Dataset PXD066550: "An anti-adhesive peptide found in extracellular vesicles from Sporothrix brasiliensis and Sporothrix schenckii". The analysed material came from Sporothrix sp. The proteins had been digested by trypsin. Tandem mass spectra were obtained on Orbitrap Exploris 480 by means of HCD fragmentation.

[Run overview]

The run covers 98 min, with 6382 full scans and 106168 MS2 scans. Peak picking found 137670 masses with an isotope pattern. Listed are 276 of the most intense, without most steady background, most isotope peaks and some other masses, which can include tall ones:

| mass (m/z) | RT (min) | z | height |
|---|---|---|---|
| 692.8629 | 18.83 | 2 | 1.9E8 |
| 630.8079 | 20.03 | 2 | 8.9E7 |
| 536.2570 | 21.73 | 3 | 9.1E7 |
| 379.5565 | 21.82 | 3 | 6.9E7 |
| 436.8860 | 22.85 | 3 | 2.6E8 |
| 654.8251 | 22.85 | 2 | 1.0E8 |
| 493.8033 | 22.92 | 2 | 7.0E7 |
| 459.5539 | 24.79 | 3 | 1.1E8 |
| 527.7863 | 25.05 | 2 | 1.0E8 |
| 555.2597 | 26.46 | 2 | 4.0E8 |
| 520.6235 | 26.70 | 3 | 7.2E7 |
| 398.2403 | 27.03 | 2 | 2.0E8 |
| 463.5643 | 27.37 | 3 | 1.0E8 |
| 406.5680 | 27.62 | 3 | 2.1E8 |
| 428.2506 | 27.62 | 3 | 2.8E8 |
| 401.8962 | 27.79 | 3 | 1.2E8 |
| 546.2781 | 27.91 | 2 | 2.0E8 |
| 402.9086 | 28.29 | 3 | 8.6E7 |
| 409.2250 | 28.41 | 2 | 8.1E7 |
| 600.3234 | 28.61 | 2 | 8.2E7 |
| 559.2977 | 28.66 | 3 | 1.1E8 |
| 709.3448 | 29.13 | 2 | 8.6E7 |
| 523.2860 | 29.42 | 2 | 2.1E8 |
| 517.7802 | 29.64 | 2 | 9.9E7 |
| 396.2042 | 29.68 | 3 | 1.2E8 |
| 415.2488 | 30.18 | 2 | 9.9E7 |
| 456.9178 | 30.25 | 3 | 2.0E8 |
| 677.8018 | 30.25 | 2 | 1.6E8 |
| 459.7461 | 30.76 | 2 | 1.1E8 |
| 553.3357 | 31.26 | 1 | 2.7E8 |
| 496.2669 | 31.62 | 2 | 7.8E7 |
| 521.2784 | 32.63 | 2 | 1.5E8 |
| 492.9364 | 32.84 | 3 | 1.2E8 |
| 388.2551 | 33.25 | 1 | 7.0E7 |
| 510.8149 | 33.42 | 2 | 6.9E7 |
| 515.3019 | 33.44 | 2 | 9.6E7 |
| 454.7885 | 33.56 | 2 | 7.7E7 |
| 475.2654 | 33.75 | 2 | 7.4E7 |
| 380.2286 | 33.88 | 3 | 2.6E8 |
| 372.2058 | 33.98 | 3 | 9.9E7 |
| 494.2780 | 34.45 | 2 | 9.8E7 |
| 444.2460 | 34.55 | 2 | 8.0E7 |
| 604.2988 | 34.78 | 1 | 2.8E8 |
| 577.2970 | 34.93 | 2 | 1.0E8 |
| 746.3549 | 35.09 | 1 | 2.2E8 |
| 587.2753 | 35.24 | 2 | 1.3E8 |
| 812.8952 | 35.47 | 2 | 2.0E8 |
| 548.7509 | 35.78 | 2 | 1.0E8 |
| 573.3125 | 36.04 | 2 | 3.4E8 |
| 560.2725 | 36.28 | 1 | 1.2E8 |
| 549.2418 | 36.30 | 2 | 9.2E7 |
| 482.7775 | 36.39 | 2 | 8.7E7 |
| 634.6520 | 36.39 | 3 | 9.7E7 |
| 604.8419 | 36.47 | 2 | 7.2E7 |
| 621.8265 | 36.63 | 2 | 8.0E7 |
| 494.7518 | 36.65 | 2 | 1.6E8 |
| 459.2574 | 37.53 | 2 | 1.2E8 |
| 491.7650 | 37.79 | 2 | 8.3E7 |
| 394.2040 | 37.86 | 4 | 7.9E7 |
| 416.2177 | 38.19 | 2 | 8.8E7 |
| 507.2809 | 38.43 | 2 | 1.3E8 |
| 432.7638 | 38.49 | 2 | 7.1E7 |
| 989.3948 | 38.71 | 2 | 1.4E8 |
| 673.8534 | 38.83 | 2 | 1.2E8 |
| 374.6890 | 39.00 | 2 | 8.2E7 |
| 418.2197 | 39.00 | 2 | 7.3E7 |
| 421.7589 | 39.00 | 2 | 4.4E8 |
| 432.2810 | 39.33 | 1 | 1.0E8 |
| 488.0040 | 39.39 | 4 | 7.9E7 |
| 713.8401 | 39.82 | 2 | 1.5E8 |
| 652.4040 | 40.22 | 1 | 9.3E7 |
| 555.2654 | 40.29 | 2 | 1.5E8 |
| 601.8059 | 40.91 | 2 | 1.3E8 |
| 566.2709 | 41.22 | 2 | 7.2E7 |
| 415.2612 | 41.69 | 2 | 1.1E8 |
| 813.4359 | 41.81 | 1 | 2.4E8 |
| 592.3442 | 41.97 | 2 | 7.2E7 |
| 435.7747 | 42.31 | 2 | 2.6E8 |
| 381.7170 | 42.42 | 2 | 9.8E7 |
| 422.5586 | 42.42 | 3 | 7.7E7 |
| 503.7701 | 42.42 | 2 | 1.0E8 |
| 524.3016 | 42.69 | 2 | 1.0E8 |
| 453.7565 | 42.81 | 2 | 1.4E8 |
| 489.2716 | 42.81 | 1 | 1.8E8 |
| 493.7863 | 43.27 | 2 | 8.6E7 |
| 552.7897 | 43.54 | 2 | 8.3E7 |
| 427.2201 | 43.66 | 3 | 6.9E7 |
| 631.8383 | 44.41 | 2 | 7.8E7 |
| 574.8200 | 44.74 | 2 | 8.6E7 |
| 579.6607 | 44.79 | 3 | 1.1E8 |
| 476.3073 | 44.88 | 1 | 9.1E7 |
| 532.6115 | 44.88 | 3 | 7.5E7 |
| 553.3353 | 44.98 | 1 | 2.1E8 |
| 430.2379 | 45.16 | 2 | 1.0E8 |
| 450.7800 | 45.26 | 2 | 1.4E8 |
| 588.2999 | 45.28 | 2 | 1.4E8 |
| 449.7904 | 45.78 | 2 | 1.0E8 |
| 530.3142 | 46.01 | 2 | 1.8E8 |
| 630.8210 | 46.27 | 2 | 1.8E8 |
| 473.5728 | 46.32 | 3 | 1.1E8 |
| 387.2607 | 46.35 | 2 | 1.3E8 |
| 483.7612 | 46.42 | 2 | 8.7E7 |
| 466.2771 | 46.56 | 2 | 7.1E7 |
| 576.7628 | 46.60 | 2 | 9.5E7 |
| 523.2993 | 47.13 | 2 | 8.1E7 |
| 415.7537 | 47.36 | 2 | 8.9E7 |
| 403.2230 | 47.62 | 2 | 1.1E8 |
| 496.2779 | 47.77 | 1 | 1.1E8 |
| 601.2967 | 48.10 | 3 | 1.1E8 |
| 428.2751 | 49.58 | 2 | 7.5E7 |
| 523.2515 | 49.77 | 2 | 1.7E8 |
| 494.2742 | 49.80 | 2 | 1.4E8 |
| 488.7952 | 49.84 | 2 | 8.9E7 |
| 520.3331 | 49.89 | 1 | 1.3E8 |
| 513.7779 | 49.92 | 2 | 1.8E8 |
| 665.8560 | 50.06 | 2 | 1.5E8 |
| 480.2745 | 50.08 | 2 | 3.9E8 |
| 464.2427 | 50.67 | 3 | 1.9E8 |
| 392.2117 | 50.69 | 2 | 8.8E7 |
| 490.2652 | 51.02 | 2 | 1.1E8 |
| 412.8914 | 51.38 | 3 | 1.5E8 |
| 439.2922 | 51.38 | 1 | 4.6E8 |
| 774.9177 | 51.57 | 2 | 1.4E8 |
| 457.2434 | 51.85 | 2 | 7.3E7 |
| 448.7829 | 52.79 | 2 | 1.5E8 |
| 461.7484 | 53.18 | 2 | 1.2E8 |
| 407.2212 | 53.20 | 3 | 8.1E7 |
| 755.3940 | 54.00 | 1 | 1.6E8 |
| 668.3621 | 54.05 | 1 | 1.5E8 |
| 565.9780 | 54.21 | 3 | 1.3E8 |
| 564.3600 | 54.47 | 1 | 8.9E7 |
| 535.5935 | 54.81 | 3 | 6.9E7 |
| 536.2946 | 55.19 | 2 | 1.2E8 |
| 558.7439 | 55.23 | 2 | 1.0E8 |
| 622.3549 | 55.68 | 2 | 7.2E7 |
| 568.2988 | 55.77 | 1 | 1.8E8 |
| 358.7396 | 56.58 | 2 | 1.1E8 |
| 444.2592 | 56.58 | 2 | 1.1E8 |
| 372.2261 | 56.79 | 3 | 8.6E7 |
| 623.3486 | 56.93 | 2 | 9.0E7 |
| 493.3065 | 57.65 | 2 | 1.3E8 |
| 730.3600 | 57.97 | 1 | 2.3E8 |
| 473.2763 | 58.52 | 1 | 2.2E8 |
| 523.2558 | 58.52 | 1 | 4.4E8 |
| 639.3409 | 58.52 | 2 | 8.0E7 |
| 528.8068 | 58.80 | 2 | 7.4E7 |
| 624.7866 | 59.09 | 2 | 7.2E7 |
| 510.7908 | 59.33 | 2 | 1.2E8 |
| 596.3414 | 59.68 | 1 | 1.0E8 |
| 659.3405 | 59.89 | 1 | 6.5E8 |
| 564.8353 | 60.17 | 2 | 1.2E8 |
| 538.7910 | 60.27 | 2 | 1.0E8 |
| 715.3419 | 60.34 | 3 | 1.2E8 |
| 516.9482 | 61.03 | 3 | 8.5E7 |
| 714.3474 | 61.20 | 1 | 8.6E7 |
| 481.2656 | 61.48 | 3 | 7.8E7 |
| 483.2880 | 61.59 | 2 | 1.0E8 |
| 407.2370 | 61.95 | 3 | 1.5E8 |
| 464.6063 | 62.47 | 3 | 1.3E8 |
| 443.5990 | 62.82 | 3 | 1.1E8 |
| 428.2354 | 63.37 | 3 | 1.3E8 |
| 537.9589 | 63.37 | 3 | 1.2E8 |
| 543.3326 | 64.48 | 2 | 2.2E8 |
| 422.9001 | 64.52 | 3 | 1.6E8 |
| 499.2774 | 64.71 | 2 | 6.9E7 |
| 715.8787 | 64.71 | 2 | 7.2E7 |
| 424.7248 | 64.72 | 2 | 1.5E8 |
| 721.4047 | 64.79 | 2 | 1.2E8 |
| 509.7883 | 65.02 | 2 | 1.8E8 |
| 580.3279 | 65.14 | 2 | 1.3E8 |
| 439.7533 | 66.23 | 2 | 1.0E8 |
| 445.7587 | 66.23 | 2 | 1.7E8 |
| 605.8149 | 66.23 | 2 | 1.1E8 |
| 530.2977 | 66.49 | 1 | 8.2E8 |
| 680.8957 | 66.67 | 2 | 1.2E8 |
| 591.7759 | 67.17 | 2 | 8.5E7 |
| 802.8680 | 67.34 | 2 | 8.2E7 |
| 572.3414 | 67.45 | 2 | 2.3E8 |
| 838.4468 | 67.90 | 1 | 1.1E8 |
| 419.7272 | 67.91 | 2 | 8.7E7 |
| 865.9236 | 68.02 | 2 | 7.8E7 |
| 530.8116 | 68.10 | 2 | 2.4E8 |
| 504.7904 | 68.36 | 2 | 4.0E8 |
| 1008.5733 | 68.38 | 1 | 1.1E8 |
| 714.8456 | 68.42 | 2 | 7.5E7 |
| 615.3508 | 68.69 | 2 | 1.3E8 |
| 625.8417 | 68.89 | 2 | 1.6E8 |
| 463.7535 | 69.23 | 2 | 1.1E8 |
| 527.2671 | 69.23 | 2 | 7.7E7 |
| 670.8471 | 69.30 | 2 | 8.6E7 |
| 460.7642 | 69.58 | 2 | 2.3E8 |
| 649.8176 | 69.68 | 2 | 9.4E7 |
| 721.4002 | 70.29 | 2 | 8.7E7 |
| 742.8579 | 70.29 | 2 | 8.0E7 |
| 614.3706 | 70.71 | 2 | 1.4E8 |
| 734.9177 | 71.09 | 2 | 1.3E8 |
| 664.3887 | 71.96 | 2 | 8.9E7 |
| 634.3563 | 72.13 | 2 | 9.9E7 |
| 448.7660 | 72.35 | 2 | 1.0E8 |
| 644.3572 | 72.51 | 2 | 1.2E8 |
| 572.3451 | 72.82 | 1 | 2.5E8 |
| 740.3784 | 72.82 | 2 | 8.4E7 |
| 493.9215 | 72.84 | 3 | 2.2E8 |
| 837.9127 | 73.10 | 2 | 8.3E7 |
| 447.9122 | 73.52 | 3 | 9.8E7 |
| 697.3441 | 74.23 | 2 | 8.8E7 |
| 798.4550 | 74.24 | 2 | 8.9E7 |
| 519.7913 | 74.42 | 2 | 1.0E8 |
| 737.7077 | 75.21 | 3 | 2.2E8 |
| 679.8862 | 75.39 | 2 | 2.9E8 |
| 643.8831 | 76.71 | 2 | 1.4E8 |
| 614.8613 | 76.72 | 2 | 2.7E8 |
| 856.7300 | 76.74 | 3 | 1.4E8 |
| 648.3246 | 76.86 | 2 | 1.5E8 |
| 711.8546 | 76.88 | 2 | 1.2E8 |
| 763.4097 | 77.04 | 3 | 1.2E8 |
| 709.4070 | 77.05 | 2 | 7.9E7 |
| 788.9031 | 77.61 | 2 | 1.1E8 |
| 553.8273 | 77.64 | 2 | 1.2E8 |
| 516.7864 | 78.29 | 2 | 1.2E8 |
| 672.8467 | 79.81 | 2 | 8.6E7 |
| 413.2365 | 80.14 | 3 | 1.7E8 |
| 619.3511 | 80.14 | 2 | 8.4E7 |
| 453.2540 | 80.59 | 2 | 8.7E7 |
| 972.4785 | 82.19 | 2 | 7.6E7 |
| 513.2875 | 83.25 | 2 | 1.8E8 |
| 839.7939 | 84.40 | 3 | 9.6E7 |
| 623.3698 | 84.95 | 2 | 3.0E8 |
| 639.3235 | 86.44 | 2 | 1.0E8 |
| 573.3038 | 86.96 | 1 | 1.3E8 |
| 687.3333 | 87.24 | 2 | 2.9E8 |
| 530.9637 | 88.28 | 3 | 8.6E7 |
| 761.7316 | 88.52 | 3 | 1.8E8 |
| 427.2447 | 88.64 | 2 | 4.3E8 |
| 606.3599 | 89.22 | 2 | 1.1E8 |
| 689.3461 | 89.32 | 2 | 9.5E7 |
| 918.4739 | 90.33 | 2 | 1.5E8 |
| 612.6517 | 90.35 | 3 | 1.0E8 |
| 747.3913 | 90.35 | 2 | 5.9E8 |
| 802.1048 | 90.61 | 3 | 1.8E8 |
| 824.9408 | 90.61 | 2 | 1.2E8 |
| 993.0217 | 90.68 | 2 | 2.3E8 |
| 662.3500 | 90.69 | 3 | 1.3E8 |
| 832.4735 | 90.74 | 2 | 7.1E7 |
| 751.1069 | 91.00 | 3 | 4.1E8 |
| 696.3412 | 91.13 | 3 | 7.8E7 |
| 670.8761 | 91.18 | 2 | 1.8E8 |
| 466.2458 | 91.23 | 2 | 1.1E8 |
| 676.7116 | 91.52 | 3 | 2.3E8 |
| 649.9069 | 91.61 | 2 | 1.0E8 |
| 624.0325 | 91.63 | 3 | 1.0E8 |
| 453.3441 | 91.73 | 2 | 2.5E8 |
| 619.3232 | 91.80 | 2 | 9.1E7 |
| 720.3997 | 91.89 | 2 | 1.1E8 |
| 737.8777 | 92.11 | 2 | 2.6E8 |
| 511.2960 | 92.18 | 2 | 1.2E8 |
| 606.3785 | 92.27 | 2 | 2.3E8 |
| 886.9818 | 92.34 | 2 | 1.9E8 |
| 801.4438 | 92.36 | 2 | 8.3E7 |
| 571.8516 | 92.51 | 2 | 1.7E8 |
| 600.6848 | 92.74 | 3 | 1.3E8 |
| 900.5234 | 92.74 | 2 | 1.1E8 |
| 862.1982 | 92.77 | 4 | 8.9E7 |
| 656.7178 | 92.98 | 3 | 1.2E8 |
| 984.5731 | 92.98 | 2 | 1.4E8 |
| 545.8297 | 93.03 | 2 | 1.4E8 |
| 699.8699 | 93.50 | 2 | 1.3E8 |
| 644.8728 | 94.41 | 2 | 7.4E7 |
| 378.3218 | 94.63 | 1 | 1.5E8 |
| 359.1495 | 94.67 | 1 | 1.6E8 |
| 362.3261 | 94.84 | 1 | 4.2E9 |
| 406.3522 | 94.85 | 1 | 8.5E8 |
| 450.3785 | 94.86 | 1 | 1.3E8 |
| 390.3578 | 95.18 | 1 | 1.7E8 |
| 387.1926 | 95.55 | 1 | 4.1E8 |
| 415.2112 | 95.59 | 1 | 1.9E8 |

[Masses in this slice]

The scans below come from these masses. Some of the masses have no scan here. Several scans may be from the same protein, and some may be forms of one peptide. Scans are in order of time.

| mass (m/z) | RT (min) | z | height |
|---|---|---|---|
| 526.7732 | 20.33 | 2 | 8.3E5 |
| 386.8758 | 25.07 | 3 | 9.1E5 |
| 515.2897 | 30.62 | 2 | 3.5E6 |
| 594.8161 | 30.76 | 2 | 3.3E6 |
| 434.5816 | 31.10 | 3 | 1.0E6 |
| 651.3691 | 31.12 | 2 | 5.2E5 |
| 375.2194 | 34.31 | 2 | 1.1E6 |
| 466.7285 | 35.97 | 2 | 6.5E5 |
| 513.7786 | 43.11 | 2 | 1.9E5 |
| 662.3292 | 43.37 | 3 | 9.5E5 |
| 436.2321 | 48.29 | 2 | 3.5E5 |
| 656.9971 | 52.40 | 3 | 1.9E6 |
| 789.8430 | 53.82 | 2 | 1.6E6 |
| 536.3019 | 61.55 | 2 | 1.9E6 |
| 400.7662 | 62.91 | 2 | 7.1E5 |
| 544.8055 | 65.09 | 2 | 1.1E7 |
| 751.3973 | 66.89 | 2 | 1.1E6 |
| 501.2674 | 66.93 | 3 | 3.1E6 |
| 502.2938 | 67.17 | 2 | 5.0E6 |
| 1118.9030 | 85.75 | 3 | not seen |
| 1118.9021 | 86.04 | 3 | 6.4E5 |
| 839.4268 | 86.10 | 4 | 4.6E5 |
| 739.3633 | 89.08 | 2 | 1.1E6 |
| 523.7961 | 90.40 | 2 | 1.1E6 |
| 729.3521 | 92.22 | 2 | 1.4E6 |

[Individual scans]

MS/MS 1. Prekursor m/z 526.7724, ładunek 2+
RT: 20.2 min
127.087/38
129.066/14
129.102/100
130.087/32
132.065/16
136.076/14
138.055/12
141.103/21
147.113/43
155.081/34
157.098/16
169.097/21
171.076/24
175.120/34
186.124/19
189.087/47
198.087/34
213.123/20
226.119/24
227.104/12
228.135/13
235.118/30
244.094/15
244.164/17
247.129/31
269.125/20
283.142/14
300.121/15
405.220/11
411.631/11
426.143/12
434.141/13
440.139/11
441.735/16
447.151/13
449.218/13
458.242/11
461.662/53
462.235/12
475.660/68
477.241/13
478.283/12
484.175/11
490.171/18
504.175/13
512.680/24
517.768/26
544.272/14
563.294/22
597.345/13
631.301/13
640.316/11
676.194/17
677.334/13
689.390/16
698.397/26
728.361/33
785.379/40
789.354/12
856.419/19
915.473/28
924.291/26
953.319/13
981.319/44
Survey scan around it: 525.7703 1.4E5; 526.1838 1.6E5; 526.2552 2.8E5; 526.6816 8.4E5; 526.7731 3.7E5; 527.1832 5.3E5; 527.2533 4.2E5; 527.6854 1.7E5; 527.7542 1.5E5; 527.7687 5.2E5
Rank 1: HPEIQDSVK, 0.90
Fragment annotation: 129.102 (y_1-H2O) | 130.087 (y_1-NH3) | 147.113 (y_1) | 235.118 (b_2) | 458.242 (y_8++) | 477.241 (b_4) | 517.768 (prec-H2O++) | 689.390 (y_6) | 789.354 (b_7-H2O) | 915.473 (y_8)

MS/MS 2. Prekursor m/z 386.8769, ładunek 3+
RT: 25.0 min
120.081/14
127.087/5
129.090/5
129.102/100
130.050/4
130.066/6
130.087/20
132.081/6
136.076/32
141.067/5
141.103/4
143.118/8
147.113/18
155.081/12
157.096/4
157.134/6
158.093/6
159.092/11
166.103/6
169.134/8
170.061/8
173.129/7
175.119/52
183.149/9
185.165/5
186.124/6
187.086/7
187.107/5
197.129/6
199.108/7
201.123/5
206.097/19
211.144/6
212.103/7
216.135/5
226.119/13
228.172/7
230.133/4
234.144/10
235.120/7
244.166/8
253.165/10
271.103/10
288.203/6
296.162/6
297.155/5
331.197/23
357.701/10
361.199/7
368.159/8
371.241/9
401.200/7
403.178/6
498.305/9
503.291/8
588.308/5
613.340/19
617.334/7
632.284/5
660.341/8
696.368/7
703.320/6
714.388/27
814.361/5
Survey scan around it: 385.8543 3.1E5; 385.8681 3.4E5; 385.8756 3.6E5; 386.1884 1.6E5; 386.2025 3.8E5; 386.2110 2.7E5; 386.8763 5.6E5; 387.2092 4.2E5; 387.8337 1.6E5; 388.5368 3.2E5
Rank 1: LRLDDTNPSK, 0.99
Fragment annotation: 127.087 (b_2-NH3++) | 129.102 (y_1-H2O) | 130.087 (y_1-NH3) | 147.113 (y_1) | 157.096 (y_3-H2O++) | 166.103 (y_3++) | 216.135 (y_2-H2O) | 234.144 (y_2) | 253.165 (b_2-NH3) | 331.197 (y_3) | 498.305 (b_4) | 613.340 (b_5) | 696.368 (b_6-H2O) | 714.388 (b_6)

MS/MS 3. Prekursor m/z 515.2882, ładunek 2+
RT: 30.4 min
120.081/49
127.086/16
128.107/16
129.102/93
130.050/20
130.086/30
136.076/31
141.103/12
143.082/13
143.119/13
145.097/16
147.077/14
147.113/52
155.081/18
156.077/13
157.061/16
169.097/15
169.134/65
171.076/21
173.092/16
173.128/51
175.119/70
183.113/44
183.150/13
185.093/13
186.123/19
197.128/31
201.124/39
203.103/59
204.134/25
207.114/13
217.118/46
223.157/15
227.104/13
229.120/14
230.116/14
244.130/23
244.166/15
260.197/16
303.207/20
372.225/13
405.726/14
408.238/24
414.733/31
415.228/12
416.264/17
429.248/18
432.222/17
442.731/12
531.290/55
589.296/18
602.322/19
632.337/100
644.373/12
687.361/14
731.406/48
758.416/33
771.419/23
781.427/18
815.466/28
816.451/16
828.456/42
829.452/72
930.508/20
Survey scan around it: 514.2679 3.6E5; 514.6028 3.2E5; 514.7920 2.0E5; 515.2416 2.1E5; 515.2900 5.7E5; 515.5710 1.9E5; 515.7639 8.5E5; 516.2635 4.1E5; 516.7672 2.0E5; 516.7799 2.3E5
Rank 1: VTANLVQER, 0.99
Fragment annotation: 173.128 (a_2) | 175.119 (y_1) | 183.113 (b_2-H2O) | 201.124 (b_2) | 244.166 (a_3) | 415.228 (y_7++) | 432.222 (y_3) | 531.290 (y_4) | 644.373 (y_5) | 758.416 (y_6) | 829.452 (y_7) | 930.508 (y_8)

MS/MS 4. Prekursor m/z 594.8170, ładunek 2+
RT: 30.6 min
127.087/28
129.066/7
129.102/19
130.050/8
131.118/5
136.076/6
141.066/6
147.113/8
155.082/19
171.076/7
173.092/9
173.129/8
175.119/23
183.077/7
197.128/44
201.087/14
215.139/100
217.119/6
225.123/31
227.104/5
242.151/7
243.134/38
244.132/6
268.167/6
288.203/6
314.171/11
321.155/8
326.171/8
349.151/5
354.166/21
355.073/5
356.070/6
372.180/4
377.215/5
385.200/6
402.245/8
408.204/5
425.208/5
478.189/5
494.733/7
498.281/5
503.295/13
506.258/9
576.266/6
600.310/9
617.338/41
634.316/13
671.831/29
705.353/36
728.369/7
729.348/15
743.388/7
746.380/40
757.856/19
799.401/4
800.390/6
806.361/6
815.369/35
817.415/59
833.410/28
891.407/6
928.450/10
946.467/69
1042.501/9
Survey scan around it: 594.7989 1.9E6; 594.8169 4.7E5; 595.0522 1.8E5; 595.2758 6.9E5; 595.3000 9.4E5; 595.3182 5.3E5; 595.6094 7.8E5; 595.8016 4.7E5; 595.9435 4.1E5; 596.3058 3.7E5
Rank 1: ELLQAQETTR, 0.99
Fragment annotation: 175.119 (y_1) | 215.139 (a_2) | 225.123 (b_2-H2O) | 243.134 (b_2) | 377.215 (y_3) | 408.204 (y_7-H2O++) | 506.258 (y_4) | 634.316 (y_5) | 705.353 (y_6) | 833.410 (y_7)

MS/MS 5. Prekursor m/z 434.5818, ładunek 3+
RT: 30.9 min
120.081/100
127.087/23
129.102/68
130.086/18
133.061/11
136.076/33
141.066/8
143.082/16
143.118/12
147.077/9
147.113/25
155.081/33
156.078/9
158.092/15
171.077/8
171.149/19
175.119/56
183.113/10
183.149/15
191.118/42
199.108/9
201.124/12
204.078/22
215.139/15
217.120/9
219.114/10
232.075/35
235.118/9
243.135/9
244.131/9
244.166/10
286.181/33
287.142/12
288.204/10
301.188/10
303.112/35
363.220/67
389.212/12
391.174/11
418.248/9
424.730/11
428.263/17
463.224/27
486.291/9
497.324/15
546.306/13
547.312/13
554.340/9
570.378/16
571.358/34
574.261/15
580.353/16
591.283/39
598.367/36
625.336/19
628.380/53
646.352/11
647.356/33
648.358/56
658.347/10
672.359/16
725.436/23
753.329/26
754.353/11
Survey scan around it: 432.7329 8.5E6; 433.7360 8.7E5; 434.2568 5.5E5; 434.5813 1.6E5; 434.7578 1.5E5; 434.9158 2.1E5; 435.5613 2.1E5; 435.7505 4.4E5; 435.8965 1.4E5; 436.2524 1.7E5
Rank 1: RLINTLQGSGSR, 0.90
Fragment annotation: 127.087 (b_2-NH3++) | 158.092 (y_1-NH3) | 175.119 (y_1) | 287.142 (y_6-H2O++) | 463.224 (y_5) | 497.324 (b_4) | 574.261 (y_6-NH3) | 580.353 (b_5-H2O) | 591.283 (y_6) | 598.367 (b_5)

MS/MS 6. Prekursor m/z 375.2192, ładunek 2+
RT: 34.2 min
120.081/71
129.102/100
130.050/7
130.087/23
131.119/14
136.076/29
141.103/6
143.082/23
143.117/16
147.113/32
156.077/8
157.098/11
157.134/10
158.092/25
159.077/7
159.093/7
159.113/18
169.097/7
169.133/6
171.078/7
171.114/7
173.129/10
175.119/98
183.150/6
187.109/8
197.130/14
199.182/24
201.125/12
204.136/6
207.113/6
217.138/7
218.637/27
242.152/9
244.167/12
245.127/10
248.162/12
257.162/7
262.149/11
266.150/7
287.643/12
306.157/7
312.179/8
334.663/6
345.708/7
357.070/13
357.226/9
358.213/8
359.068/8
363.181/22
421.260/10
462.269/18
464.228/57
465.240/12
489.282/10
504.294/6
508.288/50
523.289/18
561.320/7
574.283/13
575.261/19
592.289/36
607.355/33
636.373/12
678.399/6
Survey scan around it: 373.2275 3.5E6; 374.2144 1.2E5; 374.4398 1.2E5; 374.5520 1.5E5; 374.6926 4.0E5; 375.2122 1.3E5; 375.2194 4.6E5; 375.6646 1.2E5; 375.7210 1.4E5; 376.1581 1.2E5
Rank 1: AAVSFVR, 0.80
Fragment annotation: 120.081 (immonium F) | 143.082 (b_2) | 158.092 (y_1-NH3) | 175.119 (y_1) | 242.152 (b_3) | 257.162 (y_2-NH3) | 421.260 (y_3) | 508.288 (y_4) | 607.355 (y_5) | 678.399 (y_6)

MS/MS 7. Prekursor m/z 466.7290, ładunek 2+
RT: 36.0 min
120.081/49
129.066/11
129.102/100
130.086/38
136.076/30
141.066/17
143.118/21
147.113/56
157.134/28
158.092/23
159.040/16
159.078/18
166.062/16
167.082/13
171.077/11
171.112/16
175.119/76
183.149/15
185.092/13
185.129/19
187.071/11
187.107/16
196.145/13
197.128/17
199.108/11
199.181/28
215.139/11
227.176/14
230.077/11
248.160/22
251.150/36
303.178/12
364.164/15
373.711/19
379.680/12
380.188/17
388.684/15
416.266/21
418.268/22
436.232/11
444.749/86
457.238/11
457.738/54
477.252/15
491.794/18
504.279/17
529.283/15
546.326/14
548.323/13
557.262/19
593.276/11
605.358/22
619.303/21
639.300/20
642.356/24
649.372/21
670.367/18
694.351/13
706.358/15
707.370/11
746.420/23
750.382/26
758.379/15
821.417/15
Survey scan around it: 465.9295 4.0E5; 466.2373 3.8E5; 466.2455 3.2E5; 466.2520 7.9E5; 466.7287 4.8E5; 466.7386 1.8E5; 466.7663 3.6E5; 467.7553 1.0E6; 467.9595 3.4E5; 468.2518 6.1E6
Rank 1: (+43.01)-LHSEFEK, 0.35
Fragment annotation: 120.081 (immonium F) | 129.102 (a_1) | 130.086 (y_1-NH3) | 147.113 (y_1) | 379.680 (y_6-H2O++) | 388.684 (y_6++) | 639.300 (y_5)

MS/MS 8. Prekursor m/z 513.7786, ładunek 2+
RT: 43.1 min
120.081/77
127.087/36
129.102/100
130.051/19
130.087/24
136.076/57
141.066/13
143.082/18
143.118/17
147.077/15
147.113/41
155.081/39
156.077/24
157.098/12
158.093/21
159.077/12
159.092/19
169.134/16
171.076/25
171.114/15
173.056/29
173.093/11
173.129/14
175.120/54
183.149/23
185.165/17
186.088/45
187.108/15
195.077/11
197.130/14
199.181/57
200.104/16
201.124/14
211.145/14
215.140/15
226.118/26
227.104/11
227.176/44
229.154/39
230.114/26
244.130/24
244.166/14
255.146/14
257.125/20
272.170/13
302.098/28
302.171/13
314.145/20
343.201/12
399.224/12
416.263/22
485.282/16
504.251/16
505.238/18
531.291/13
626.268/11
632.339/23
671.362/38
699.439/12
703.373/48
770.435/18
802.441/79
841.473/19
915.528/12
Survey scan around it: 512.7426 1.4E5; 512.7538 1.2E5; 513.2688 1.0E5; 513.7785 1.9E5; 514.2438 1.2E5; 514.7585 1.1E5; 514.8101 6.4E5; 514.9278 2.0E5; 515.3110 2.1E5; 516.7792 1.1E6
Rank 1: NAAVWAAAPR, 0.90
Fragment annotation: 158.093 (a_2) | 159.092 (immonium W) | 175.120 (y_1) | 186.088 (b_2) | 255.146 (y_2-NH3) | 257.125 (b_3) | 272.170 (y_2) | 485.282 (y_5) | 671.362 (y_6) | 770.435 (y_7) | 841.473 (y_8)

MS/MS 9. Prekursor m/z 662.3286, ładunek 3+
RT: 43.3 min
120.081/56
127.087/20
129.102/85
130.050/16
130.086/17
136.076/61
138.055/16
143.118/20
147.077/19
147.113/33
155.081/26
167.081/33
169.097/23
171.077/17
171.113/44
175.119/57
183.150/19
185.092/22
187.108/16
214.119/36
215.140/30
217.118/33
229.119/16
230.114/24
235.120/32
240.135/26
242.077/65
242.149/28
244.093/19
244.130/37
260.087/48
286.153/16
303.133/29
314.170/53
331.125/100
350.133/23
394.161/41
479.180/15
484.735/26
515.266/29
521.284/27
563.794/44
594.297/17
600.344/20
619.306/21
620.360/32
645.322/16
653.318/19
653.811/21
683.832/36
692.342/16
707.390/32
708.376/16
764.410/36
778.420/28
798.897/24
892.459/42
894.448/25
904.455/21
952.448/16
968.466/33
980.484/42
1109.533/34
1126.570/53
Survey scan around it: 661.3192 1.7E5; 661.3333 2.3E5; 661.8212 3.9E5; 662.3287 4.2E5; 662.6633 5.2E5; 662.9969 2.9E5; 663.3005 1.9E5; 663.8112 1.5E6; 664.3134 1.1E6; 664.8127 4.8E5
Rank 1: LGAM(+15.99)NVQEPHQGLANAYR, 0.99
Fragment annotation: 136.076 (immonium Y) | 143.118 (a_2) | 171.113 (b_2) | 175.119 (y_1) | 242.149 (b_3) | 515.266 (y_9++) | 563.794 (y_10++) | 594.297 (y_5) | 619.306 (y_11-H2O++) | 683.832 (y_12-NH3++) | 692.342 (y_12++) | 707.390 (y_6) | 764.410 (y_7) | 798.897 (y_14++) | 892.459 (y_8) | 1109.533 (y_10-NH3) | 1126.570 (y_10)

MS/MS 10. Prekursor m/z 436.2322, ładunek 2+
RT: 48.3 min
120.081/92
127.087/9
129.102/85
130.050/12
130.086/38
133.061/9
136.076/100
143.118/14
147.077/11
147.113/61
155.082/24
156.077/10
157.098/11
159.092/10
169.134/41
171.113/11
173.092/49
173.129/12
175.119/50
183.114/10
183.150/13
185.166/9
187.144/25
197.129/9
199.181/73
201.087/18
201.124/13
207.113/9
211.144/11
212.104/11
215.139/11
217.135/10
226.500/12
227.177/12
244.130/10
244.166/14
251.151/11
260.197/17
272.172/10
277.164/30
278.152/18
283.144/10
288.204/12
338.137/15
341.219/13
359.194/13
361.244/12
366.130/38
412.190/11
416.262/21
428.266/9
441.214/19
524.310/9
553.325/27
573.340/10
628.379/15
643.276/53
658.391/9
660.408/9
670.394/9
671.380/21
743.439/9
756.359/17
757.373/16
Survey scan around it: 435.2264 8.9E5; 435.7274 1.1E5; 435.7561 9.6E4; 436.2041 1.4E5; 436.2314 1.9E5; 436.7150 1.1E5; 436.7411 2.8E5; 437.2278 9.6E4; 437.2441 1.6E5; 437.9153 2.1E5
Rank 1: AEFYTLK, 0.98
Fragment annotation: 120.081 (immonium F) | 129.102 (y_1-H2O) | 130.086 (y_1-NH3) | 136.076 (immonium Y) | 147.113 (y_1) | 173.092 (a_2) | 201.087 (b_2) | 260.197 (y_2) | 361.244 (y_3) | 412.190 (internal-FYT) | 524.310 (y_4) | 671.380 (y_5)

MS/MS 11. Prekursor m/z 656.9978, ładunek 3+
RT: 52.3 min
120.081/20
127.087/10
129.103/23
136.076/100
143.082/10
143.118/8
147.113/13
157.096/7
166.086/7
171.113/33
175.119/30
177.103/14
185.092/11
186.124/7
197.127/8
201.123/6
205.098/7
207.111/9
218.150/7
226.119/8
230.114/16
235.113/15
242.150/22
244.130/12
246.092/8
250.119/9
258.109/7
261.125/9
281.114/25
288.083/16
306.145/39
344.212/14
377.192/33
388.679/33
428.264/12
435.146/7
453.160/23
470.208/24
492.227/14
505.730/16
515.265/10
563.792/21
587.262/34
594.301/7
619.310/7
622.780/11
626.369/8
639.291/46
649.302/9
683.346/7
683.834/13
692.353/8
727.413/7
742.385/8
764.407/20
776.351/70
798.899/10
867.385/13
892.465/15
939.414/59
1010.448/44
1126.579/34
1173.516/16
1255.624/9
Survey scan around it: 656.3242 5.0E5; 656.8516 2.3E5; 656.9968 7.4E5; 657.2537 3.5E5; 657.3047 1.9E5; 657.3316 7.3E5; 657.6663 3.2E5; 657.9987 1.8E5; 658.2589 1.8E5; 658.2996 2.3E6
Relative to scan 9, this peptide measures about 15.99 Da lighter. Shared peaks include that scan's y_1, y_5, y_7, y_8, y_9++, y_10, y_10++ and y_14++.
Rank 1: LGAMNVQEPHQGLANAYR, 0.99
Fragment annotation: 136.076 (immonium Y) | 143.118 (a_2) | 171.113 (b_2) | 175.119 (y_1) | 242.150 (b_3) | 470.208 (b_5-NH3) | 515.265 (y_9++) | 563.792 (y_10++) | 594.301 (y_5) | 619.310 (y_11-H2O++) | 683.834 (y_12-NH3++) | 764.407 (y_7) | 798.899 (y_14++) | 892.465 (y_8) | 1126.579 (y_10) | 1255.624 (y_11)

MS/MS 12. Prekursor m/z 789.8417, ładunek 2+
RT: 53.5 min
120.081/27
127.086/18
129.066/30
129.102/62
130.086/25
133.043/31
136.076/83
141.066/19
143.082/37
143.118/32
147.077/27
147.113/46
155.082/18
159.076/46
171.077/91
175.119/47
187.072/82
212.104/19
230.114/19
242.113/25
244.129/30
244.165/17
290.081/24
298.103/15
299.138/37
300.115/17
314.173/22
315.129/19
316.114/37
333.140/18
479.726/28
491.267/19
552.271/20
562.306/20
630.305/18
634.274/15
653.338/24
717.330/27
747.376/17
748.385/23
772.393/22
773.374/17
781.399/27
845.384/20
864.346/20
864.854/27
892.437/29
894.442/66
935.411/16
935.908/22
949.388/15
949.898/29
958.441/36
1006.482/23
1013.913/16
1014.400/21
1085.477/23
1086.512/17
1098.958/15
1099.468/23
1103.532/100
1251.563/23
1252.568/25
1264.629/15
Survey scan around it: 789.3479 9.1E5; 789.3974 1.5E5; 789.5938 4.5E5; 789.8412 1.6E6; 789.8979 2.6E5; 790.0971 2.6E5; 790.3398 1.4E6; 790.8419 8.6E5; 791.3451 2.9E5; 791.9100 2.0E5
Rank 1: GEEC(+57.02)PNGSWAC(+57.02)AIK, 0.99
Fragment annotation: 129.102 (y_1-H2O) | 130.086 (y_1-NH3) | 133.043 (immonium C(cam)) | 147.113 (y_1) | 159.076 (a_2) | 187.072 (b_2) | 298.103 (b_3-H2O) | 316.114 (b_3) | 491.267 (y_4) | 552.271 (y_10++) | 562.306 (y_5) | 748.385 (y_6) | 892.437 (y_8) | 1006.482 (y_9) | 1086.512 (y_10-NH3) | 1103.532 (y_10)

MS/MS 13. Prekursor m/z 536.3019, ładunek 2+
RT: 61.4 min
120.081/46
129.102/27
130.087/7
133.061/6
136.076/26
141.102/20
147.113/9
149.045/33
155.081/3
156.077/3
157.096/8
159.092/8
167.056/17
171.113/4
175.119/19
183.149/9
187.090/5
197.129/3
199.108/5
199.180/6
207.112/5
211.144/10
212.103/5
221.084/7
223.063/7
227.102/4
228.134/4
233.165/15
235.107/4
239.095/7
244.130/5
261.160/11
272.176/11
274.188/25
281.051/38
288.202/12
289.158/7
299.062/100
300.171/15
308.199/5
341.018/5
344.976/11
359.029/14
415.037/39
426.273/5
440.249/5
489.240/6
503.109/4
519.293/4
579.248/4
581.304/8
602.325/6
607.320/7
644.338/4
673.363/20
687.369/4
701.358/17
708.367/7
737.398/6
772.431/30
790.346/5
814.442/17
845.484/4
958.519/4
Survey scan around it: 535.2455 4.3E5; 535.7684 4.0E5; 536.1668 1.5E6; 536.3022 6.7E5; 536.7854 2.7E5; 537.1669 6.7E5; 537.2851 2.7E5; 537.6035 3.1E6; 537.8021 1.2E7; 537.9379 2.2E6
Rank 1: IWVALAENR, 0.99
Fragment annotation: 159.092 (immonium W) | 175.119 (y_1) | 272.176 (a_2) | 289.158 (y_2) | 300.171 (b_2) | 489.240 (y_4) | 602.325 (y_5) | 673.363 (y_6) | 772.431 (y_7) | 958.519 (y_8)

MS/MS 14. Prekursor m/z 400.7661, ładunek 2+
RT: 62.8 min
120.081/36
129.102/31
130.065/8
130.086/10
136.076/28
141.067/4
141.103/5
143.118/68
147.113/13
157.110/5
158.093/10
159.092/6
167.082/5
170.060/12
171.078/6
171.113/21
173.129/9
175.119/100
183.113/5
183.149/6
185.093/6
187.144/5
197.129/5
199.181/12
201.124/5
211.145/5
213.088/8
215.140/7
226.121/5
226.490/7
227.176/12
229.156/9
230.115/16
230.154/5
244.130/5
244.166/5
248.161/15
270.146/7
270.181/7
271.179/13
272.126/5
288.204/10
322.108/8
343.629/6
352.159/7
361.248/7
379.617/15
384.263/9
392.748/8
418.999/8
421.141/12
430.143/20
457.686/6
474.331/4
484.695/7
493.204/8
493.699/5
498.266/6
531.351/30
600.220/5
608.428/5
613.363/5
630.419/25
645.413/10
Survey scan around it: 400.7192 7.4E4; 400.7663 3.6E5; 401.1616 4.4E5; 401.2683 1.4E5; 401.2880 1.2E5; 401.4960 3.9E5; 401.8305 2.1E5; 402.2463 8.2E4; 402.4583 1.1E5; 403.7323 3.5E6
Rank 1: GLVGLLTK, 0.99
Fragment annotation: 129.102 (y_1-H2O) | 130.086 (y_1-NH3) | 143.118 (a_2) | 147.113 (y_1) | 171.113 (b_2) | 229.156 (y_4-NH3++) | 248.161 (y_2) | 270.181 (b_3) | 361.248 (y_3) | 474.331 (y_4) | 531.351 (y_5) | 630.419 (y_6)

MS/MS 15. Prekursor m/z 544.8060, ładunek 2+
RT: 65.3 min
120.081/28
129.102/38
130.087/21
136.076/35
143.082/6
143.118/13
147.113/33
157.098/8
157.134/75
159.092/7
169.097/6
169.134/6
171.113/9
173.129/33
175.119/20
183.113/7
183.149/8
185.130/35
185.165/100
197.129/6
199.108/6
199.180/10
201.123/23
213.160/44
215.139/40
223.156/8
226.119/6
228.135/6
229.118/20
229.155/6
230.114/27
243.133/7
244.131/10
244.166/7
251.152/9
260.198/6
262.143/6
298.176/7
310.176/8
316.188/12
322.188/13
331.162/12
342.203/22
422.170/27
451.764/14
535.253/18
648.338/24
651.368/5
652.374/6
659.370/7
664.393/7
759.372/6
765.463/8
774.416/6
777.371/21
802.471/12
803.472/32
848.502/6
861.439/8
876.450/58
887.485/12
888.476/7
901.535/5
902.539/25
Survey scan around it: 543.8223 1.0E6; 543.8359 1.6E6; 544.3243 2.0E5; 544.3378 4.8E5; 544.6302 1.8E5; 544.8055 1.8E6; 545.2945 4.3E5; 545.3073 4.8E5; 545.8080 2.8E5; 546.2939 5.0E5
Rank 1: VIVELLC(+57.02)DK, 0.99
Fragment annotation: 129.102 (y_1-H2O) | 130.087 (y_1-NH3) | 147.113 (y_1) | 185.165 (a_2) | 213.160 (b_2) | 244.131 (y_2-H2O) | 342.203 (internal-IVE) | 422.170 (y_3) | 535.253 (y_4) | 648.338 (y_5) | 759.372 (y_6-H2O) | 876.450 (y_7)

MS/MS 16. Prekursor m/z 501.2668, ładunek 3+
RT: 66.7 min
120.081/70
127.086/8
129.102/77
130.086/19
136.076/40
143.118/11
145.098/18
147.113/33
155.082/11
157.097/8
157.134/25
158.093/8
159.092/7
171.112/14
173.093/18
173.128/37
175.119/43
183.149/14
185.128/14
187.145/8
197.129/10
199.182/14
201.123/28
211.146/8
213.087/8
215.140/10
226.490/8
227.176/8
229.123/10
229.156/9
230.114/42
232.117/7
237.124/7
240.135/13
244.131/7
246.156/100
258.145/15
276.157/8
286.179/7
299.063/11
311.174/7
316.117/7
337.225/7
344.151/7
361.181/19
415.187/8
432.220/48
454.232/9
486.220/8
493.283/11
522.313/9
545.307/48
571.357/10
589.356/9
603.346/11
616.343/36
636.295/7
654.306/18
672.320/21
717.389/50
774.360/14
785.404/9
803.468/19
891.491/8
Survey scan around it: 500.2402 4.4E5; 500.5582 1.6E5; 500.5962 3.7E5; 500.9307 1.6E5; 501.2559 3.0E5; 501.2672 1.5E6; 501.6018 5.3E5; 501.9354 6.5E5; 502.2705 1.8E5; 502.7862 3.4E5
Rank 1: EKVDEAITALADAR, 0.99
Fragment annotation: 158.093 (y_1-NH3) | 175.119 (y_1) | 240.135 (b_2-H2O) | 246.156 (y_2) | 258.145 (b_2) | 316.117 (internal-DEA) | 361.181 (y_3) | 432.220 (y_4) | 454.232 (b_4-H2O) | 545.307 (y_5) | 616.343 (y_6) | 654.306 (b_6-H2O) | 672.320 (b_6) | 717.389 (y_7) | 785.404 (b_7)

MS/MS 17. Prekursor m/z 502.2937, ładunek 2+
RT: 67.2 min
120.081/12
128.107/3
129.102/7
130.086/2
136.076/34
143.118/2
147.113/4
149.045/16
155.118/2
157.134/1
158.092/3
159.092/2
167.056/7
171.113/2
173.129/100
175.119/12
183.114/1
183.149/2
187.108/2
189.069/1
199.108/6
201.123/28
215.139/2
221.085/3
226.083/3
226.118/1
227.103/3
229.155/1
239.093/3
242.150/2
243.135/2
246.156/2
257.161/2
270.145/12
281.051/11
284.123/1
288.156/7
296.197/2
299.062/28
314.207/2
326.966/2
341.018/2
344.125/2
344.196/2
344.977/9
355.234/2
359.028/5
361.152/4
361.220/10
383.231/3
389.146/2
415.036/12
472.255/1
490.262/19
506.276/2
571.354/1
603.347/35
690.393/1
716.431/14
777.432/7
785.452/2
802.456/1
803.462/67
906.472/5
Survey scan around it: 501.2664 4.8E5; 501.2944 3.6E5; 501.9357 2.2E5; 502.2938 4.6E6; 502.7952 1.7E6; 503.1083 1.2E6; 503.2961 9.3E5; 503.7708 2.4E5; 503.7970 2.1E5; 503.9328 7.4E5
Rank 1: SLSLLESVR, 0.95
Fragment annotation: 158.092 (y_1-NH3) | 173.129 (a_2) | 175.119 (y_1) | 183.114 (b_2-H2O) | 187.108 (internal-SV) | 201.123 (b_2) | 215.139 (internal-LE-CO) | 243.135 (internal-LE) | 257.161 (y_2-NH3) | 270.145 (b_3-H2O) | 288.156 (b_3) | 296.197 (internal-LSL-H2O) | 314.207 (internal-LSL) | 344.196 (y_3-NH3) | 361.220 (y_3) | 383.231 (b_4-H2O) | 472.255 (y_4-H2O) | 490.262 (y_4) | 603.347 (y_5) | 716.431 (y_6) | 785.452 (y_7-H2O) | 803.462 (y_7)

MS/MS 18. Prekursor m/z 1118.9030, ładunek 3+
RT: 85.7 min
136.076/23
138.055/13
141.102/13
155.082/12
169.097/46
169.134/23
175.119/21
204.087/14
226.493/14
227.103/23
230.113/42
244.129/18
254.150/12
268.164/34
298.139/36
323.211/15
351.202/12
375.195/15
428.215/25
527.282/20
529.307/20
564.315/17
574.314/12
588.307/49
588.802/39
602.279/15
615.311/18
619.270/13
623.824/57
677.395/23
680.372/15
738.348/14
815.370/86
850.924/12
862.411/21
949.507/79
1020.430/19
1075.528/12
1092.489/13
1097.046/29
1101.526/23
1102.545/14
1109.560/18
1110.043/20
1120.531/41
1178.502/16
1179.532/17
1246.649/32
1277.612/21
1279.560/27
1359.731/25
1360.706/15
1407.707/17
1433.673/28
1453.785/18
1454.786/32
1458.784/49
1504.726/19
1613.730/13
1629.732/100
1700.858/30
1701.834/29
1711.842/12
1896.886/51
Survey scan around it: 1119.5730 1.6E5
Rank 1: LAEHLISANPEALVPAVPGPVTSAGAGTDEDEAR, 0.90
Fragment annotation: 141.102 (internal-PA-CO) | 155.082 (internal-PG) | 169.097 (internal-PA) | 175.119 (y_1) | 227.103 (internal-PE) | 230.113 (internal-AGT) | 254.150 (internal-VPG) | 268.164 (internal-VPA) | 298.139 (internal-PEA) | 351.202 (internal-VPGP) | 375.195 (y_3) | 564.315 (b_5) | 588.307 (b_11++) | 615.311 (b_12-NH3++) | 619.270 (y_5) | 623.824 (b_12++) | 677.395 (b_6) | 680.372 (b_13++) | 738.348 (y_15++) | 815.370 (y_17++) | 949.507 (b_9) | 1020.430 (y_10) | 1178.502 (y_12) | 1246.649 (b_12) | 1279.560 (y_13) | 1359.731 (b_13) | 1458.784 (b_14) | 1629.732 (y_17) | 1896.886 (y_20)

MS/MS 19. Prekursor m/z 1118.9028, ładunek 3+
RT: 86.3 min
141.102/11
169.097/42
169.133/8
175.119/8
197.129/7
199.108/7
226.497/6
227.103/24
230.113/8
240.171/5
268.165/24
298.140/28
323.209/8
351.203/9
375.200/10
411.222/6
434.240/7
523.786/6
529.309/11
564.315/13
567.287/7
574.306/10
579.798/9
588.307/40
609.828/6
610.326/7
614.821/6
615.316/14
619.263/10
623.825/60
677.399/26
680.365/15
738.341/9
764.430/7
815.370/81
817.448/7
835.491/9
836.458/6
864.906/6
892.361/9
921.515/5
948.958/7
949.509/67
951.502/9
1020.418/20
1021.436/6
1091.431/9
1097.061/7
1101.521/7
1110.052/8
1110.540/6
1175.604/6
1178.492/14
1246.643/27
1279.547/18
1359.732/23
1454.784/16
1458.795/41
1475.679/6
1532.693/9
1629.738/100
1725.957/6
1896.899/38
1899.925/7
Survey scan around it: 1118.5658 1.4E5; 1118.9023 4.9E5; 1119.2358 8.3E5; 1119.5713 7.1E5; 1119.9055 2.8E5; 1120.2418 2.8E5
The same precursor as scan 18. The peaks in common include that scan's y_5, y_10, y_12, y_13, y_15++, y_17, y_17++ and y_20.
Rank 1: LAEHLISANPEALVPAVPGPVTSAGAGTDEDEAR, 0.99
Fragment annotation: 141.102 (internal-PA-CO) | 169.097 (internal-PA) | 169.133 (internal-VP-CO) | 175.119 (y_1) | 197.129 (internal-VP) | 199.108 (internal-PE-CO) | 227.103 (internal-PE) | 230.113 (internal-AGT) | 268.165 (internal-VPA) | 298.140 (internal-PEA) | 351.203 (internal-VPGP) | 375.200 (y_3) | 411.222 (internal-PEAL) | 523.786 (b_10++) | 564.315 (b_5) | 579.798 (b_11-NH3++) | 588.307 (b_11++) | 614.821 (b_12-H2O++) | 615.316 (b_12-NH3++) | 619.263 (y_5) | 623.825 (b_12++) | 677.399 (b_6) | 680.365 (b_13++) | 738.341 (y_15++) | 764.430 (b_7) | 815.370 (y_17++) | 817.448 (b_8-H2O) | 864.906 (y_18++) | 892.361 (y_8) | 921.515 (a_9) | 948.958 (y_20++) | 949.509 (b_9) | 1020.418 (y_10) | 1175.604 (b_11) | 1178.492 (y_12) | 1246.643 (b_12) | 1279.547 (y_13) | 1359.732 (b_13) | 1458.795 (b_14) | 1475.679 (y_15) | 1532.693 (y_16) | 1629.738 (y_17) | 1725.957 (b_17) | 1896.899 (y_20)

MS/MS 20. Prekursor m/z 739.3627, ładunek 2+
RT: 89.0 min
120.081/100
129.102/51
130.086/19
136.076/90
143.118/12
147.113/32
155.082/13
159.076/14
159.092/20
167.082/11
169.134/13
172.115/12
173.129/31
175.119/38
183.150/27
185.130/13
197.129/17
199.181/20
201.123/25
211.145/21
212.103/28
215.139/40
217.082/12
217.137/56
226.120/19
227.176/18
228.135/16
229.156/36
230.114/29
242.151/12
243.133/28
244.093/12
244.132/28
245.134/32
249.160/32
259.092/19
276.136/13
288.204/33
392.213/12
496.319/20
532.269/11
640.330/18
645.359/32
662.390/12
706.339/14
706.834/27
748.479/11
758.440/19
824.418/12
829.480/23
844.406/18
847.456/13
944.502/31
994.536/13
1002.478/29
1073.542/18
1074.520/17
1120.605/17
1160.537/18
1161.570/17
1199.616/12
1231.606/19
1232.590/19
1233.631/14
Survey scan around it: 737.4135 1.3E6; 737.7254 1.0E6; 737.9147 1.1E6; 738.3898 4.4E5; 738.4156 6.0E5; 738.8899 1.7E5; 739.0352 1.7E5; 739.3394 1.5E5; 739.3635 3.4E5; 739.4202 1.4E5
Rank 1: EEFQDAIIEDLR, 0.99
Fragment annotation: 120.081 (immonium F) | 175.119 (y_1) | 259.092 (b_2) | 288.204 (y_2) | 532.269 (y_4) | 645.359 (y_5) | 758.440 (y_6) | 829.480 (y_7) | 944.502 (y_8)

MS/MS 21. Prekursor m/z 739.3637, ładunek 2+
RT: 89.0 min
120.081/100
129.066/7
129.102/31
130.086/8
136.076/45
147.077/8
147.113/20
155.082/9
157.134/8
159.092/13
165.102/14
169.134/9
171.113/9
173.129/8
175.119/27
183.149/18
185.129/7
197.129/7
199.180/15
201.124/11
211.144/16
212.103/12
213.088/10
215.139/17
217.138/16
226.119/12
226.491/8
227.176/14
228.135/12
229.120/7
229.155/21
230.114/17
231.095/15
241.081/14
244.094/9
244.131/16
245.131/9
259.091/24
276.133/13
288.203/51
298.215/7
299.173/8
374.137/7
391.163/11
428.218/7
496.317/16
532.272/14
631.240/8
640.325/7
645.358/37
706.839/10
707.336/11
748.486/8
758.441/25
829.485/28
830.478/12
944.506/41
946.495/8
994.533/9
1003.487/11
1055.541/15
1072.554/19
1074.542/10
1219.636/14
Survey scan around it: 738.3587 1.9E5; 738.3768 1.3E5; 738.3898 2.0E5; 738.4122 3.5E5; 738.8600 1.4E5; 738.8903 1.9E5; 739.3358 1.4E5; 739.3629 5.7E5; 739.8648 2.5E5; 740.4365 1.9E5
The same precursor as scan 20 and at about the same time. The peaks in common include that scan's b_2, y_1, y_2, y_4, y_5, y_6, y_7 and y_8.
Rank 1: EEFQDAIIEDLR, 0.99
Fragment annotation: 120.081 (immonium F) | 157.134 (internal-AI-CO) | 175.119 (y_1) | 185.129 (internal-AI) | 199.180 (internal-II-CO) | 201.124 (internal-DL-CO) | 227.176 (internal-II) | 229.120 (internal-DL) | 231.095 (a_2) | 241.081 (b_2-H2O) | 244.094 (internal-QD) | 259.091 (b_2) | 276.133 (internal-FQ) | 288.203 (y_2) | 298.215 (internal-AII) | 391.163 (internal-FQD) | 532.272 (y_4) | 631.240 (b_5-H2O) | 645.358 (y_5) | 758.441 (y_6) | 829.485 (y_7) | 944.506 (y_8) | 1055.541 (y_9-NH3) | 1072.554 (y_9) | 1219.636 (y_10)

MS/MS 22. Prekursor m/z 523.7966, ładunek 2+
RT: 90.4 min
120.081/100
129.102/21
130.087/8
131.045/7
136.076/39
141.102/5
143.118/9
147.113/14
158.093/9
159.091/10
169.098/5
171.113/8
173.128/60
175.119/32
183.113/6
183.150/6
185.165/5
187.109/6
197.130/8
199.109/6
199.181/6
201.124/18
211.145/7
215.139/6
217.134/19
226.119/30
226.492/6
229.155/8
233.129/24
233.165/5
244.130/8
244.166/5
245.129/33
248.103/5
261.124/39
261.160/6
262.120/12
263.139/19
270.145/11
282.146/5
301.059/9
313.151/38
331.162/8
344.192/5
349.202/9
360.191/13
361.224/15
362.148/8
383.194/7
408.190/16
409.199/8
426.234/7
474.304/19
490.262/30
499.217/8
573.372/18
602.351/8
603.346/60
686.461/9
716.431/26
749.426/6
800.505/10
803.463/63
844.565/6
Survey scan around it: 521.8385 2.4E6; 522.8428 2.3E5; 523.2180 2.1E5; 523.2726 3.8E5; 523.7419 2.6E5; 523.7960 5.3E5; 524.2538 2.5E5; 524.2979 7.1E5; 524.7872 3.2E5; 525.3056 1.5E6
Against scan 17, the neutral mass is about 43.01 Da heavier. Shared peaks include that scan's y_1, y_3, y_4, y_5, y_6 and y_7. Shifted by that mass: that scan's b_2 to 244.130, b_3 to 331.162.
Rank 1: (+43.01)-SLSLLESVR, 0.90
Fragment annotation: 131.045 (b_1) | 158.093 (y_1-NH3) | 175.119 (y_1) | 226.119 (b_2-H2O) | 244.130 (b_2) | 313.151 (b_3-H2O) | 331.162 (b_3) | 344.192 (y_3-NH3) | 361.224 (y_3) | 426.234 (b_4-H2O) | 490.262 (y_4) | 603.346 (y_5) | 716.431 (y_6) | 803.463 (y_7)

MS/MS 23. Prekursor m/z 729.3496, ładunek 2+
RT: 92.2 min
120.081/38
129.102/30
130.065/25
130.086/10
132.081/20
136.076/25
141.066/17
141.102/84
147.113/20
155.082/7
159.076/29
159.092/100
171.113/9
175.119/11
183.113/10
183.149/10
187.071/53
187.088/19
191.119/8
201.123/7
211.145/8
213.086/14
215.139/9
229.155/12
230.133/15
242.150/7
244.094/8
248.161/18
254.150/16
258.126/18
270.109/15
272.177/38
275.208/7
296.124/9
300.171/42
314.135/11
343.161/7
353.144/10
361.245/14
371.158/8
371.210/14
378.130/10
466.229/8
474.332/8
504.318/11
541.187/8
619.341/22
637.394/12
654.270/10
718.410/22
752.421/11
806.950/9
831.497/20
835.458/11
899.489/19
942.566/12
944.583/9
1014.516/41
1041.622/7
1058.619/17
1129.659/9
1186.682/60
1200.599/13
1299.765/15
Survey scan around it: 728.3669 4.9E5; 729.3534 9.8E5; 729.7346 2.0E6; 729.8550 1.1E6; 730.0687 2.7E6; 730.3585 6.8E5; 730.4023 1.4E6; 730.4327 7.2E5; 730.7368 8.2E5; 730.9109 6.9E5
Rank 1: GEAWDFDYLLTK, 0.99
Fragment annotation: 120.081 (immonium F) | 129.102 (y_1-H2O) | 130.086 (y_1-NH3) | 136.076 (immonium Y) | 147.113 (y_1) | 159.076 (a_2) | 159.092 (immonium W) | 187.071 (b_2) | 248.161 (y_2) | 361.245 (y_3) | 378.130 (internal-DFD) | 474.332 (y_4) | 637.394 (y_5) | 752.421 (y_6) | 899.489 (y_7) | 1014.516 (y_8) | 1200.599 (y_9)

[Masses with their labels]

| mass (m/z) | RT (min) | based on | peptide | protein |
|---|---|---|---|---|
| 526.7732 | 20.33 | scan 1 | HPEIQDSVK | glutamate--tRNA ligase (A0ABP0B235) |
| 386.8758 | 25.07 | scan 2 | LRLDDTNPSK | glutamate--tRNA ligase (A0ABP0B235) |
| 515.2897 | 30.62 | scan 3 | VTANLVQER | VPS17 |
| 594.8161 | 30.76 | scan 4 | ELLQAQETTR | VPS17 |
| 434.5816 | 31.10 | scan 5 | RLINTLQGSGSR | ATG27 |
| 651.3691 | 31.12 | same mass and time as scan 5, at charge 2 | RLINTLQGSGSR | ATG27 |
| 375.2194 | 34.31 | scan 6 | AAVSFVR (uncertain) | glutamate--tRNA ligase (A0ABP0B235), if the peptide is right |
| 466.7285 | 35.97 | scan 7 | (+43.01)-LHSEFEK (only a guess) | VPS17, if the peptide is right |
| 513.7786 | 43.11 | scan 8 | NAAVWAAAPR | TRA1 |
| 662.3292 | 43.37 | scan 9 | LGAM(+15.99)NVQEPHQGLANAYR | a variant or close relative of VPS17 |
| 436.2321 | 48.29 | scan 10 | AEFYTLK | TRA1 |
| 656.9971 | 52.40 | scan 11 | LGAMNVQEPHQGLANAYR | a variant or close relative of VPS17 |
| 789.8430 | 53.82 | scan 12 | GEEC(+57.02)PNGSWAC(+57.02)AIK | ATG27 |
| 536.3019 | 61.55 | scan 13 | IWVALAENR | glutamate--tRNA ligase (A0ABP0B235) |
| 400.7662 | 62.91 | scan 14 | GLVGLLTK | TRA1 |
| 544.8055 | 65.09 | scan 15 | VIVELLC(+57.02)DK | ATG27 |
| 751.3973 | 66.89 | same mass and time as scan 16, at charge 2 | EKVDEAITALADAR | VPS17 |
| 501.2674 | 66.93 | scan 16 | EKVDEAITALADAR | VPS17 |
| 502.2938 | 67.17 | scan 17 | SLSLLESVR | VPS17 |
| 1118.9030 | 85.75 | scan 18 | LAEHLISANPEALVPAVPGPVTSAGAGTDEDEAR | VPS17 |
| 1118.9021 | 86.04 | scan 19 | LAEHLISANPEALVPAVPGPVTSAGAGTDEDEAR | VPS17 |
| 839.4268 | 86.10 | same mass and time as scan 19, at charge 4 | LAEHLISANPEALVPAVPGPVTSAGAGTDEDEAR | VPS17 |
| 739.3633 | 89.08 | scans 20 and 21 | EEFQDAIIEDLR | glutamate--tRNA ligase (A0ABP0B235) |
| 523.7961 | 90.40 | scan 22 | (+43.01)-SLSLLESVR | VPS17 |
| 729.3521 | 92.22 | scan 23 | GEAWDFDYLLTK | glutamate--tRNA ligase (A0ABP0B235) |

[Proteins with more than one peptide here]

- Scans 1, 2, 13, 20, 21 and 23: 5 peptides of glutamate--tRNA ligase (SEUCBS140593_001897, A0ABP0B235, Sporothrix eucalyptigena). These scans cover residues 49-57, 82-90, 157-166, 169-180 and 549-560 of its 638 residues. Scan 6 may belong here too.
- Scans 3, 4, 9, 11, 16, 17, 18, 19 and 22: 6 peptides of Vacuolar protein sorting-associated protein 17 (VPS17, A0ABP0DX02, Sporothrix epigloea) or of its close relatives. Scan 7 may belong here too.
- Scans 5, 12 and 15: 3 peptides of Autophagy-related protein 27 (ATG27, A0ABP0CI78, Sporothrix eucalyptigena). These scans cover residues 75-88, 161-169 and 329-340 of its 346 residues.
- Scans 8, 10 and 14: 3 peptides of Transcription-associated protein 1 (TRA1, A0ABP0BUV3, Sporothrix eucalyptigena). These scans cover residues 2001-2010, 2725-2732 and 3166-3172 of its 4112 residues.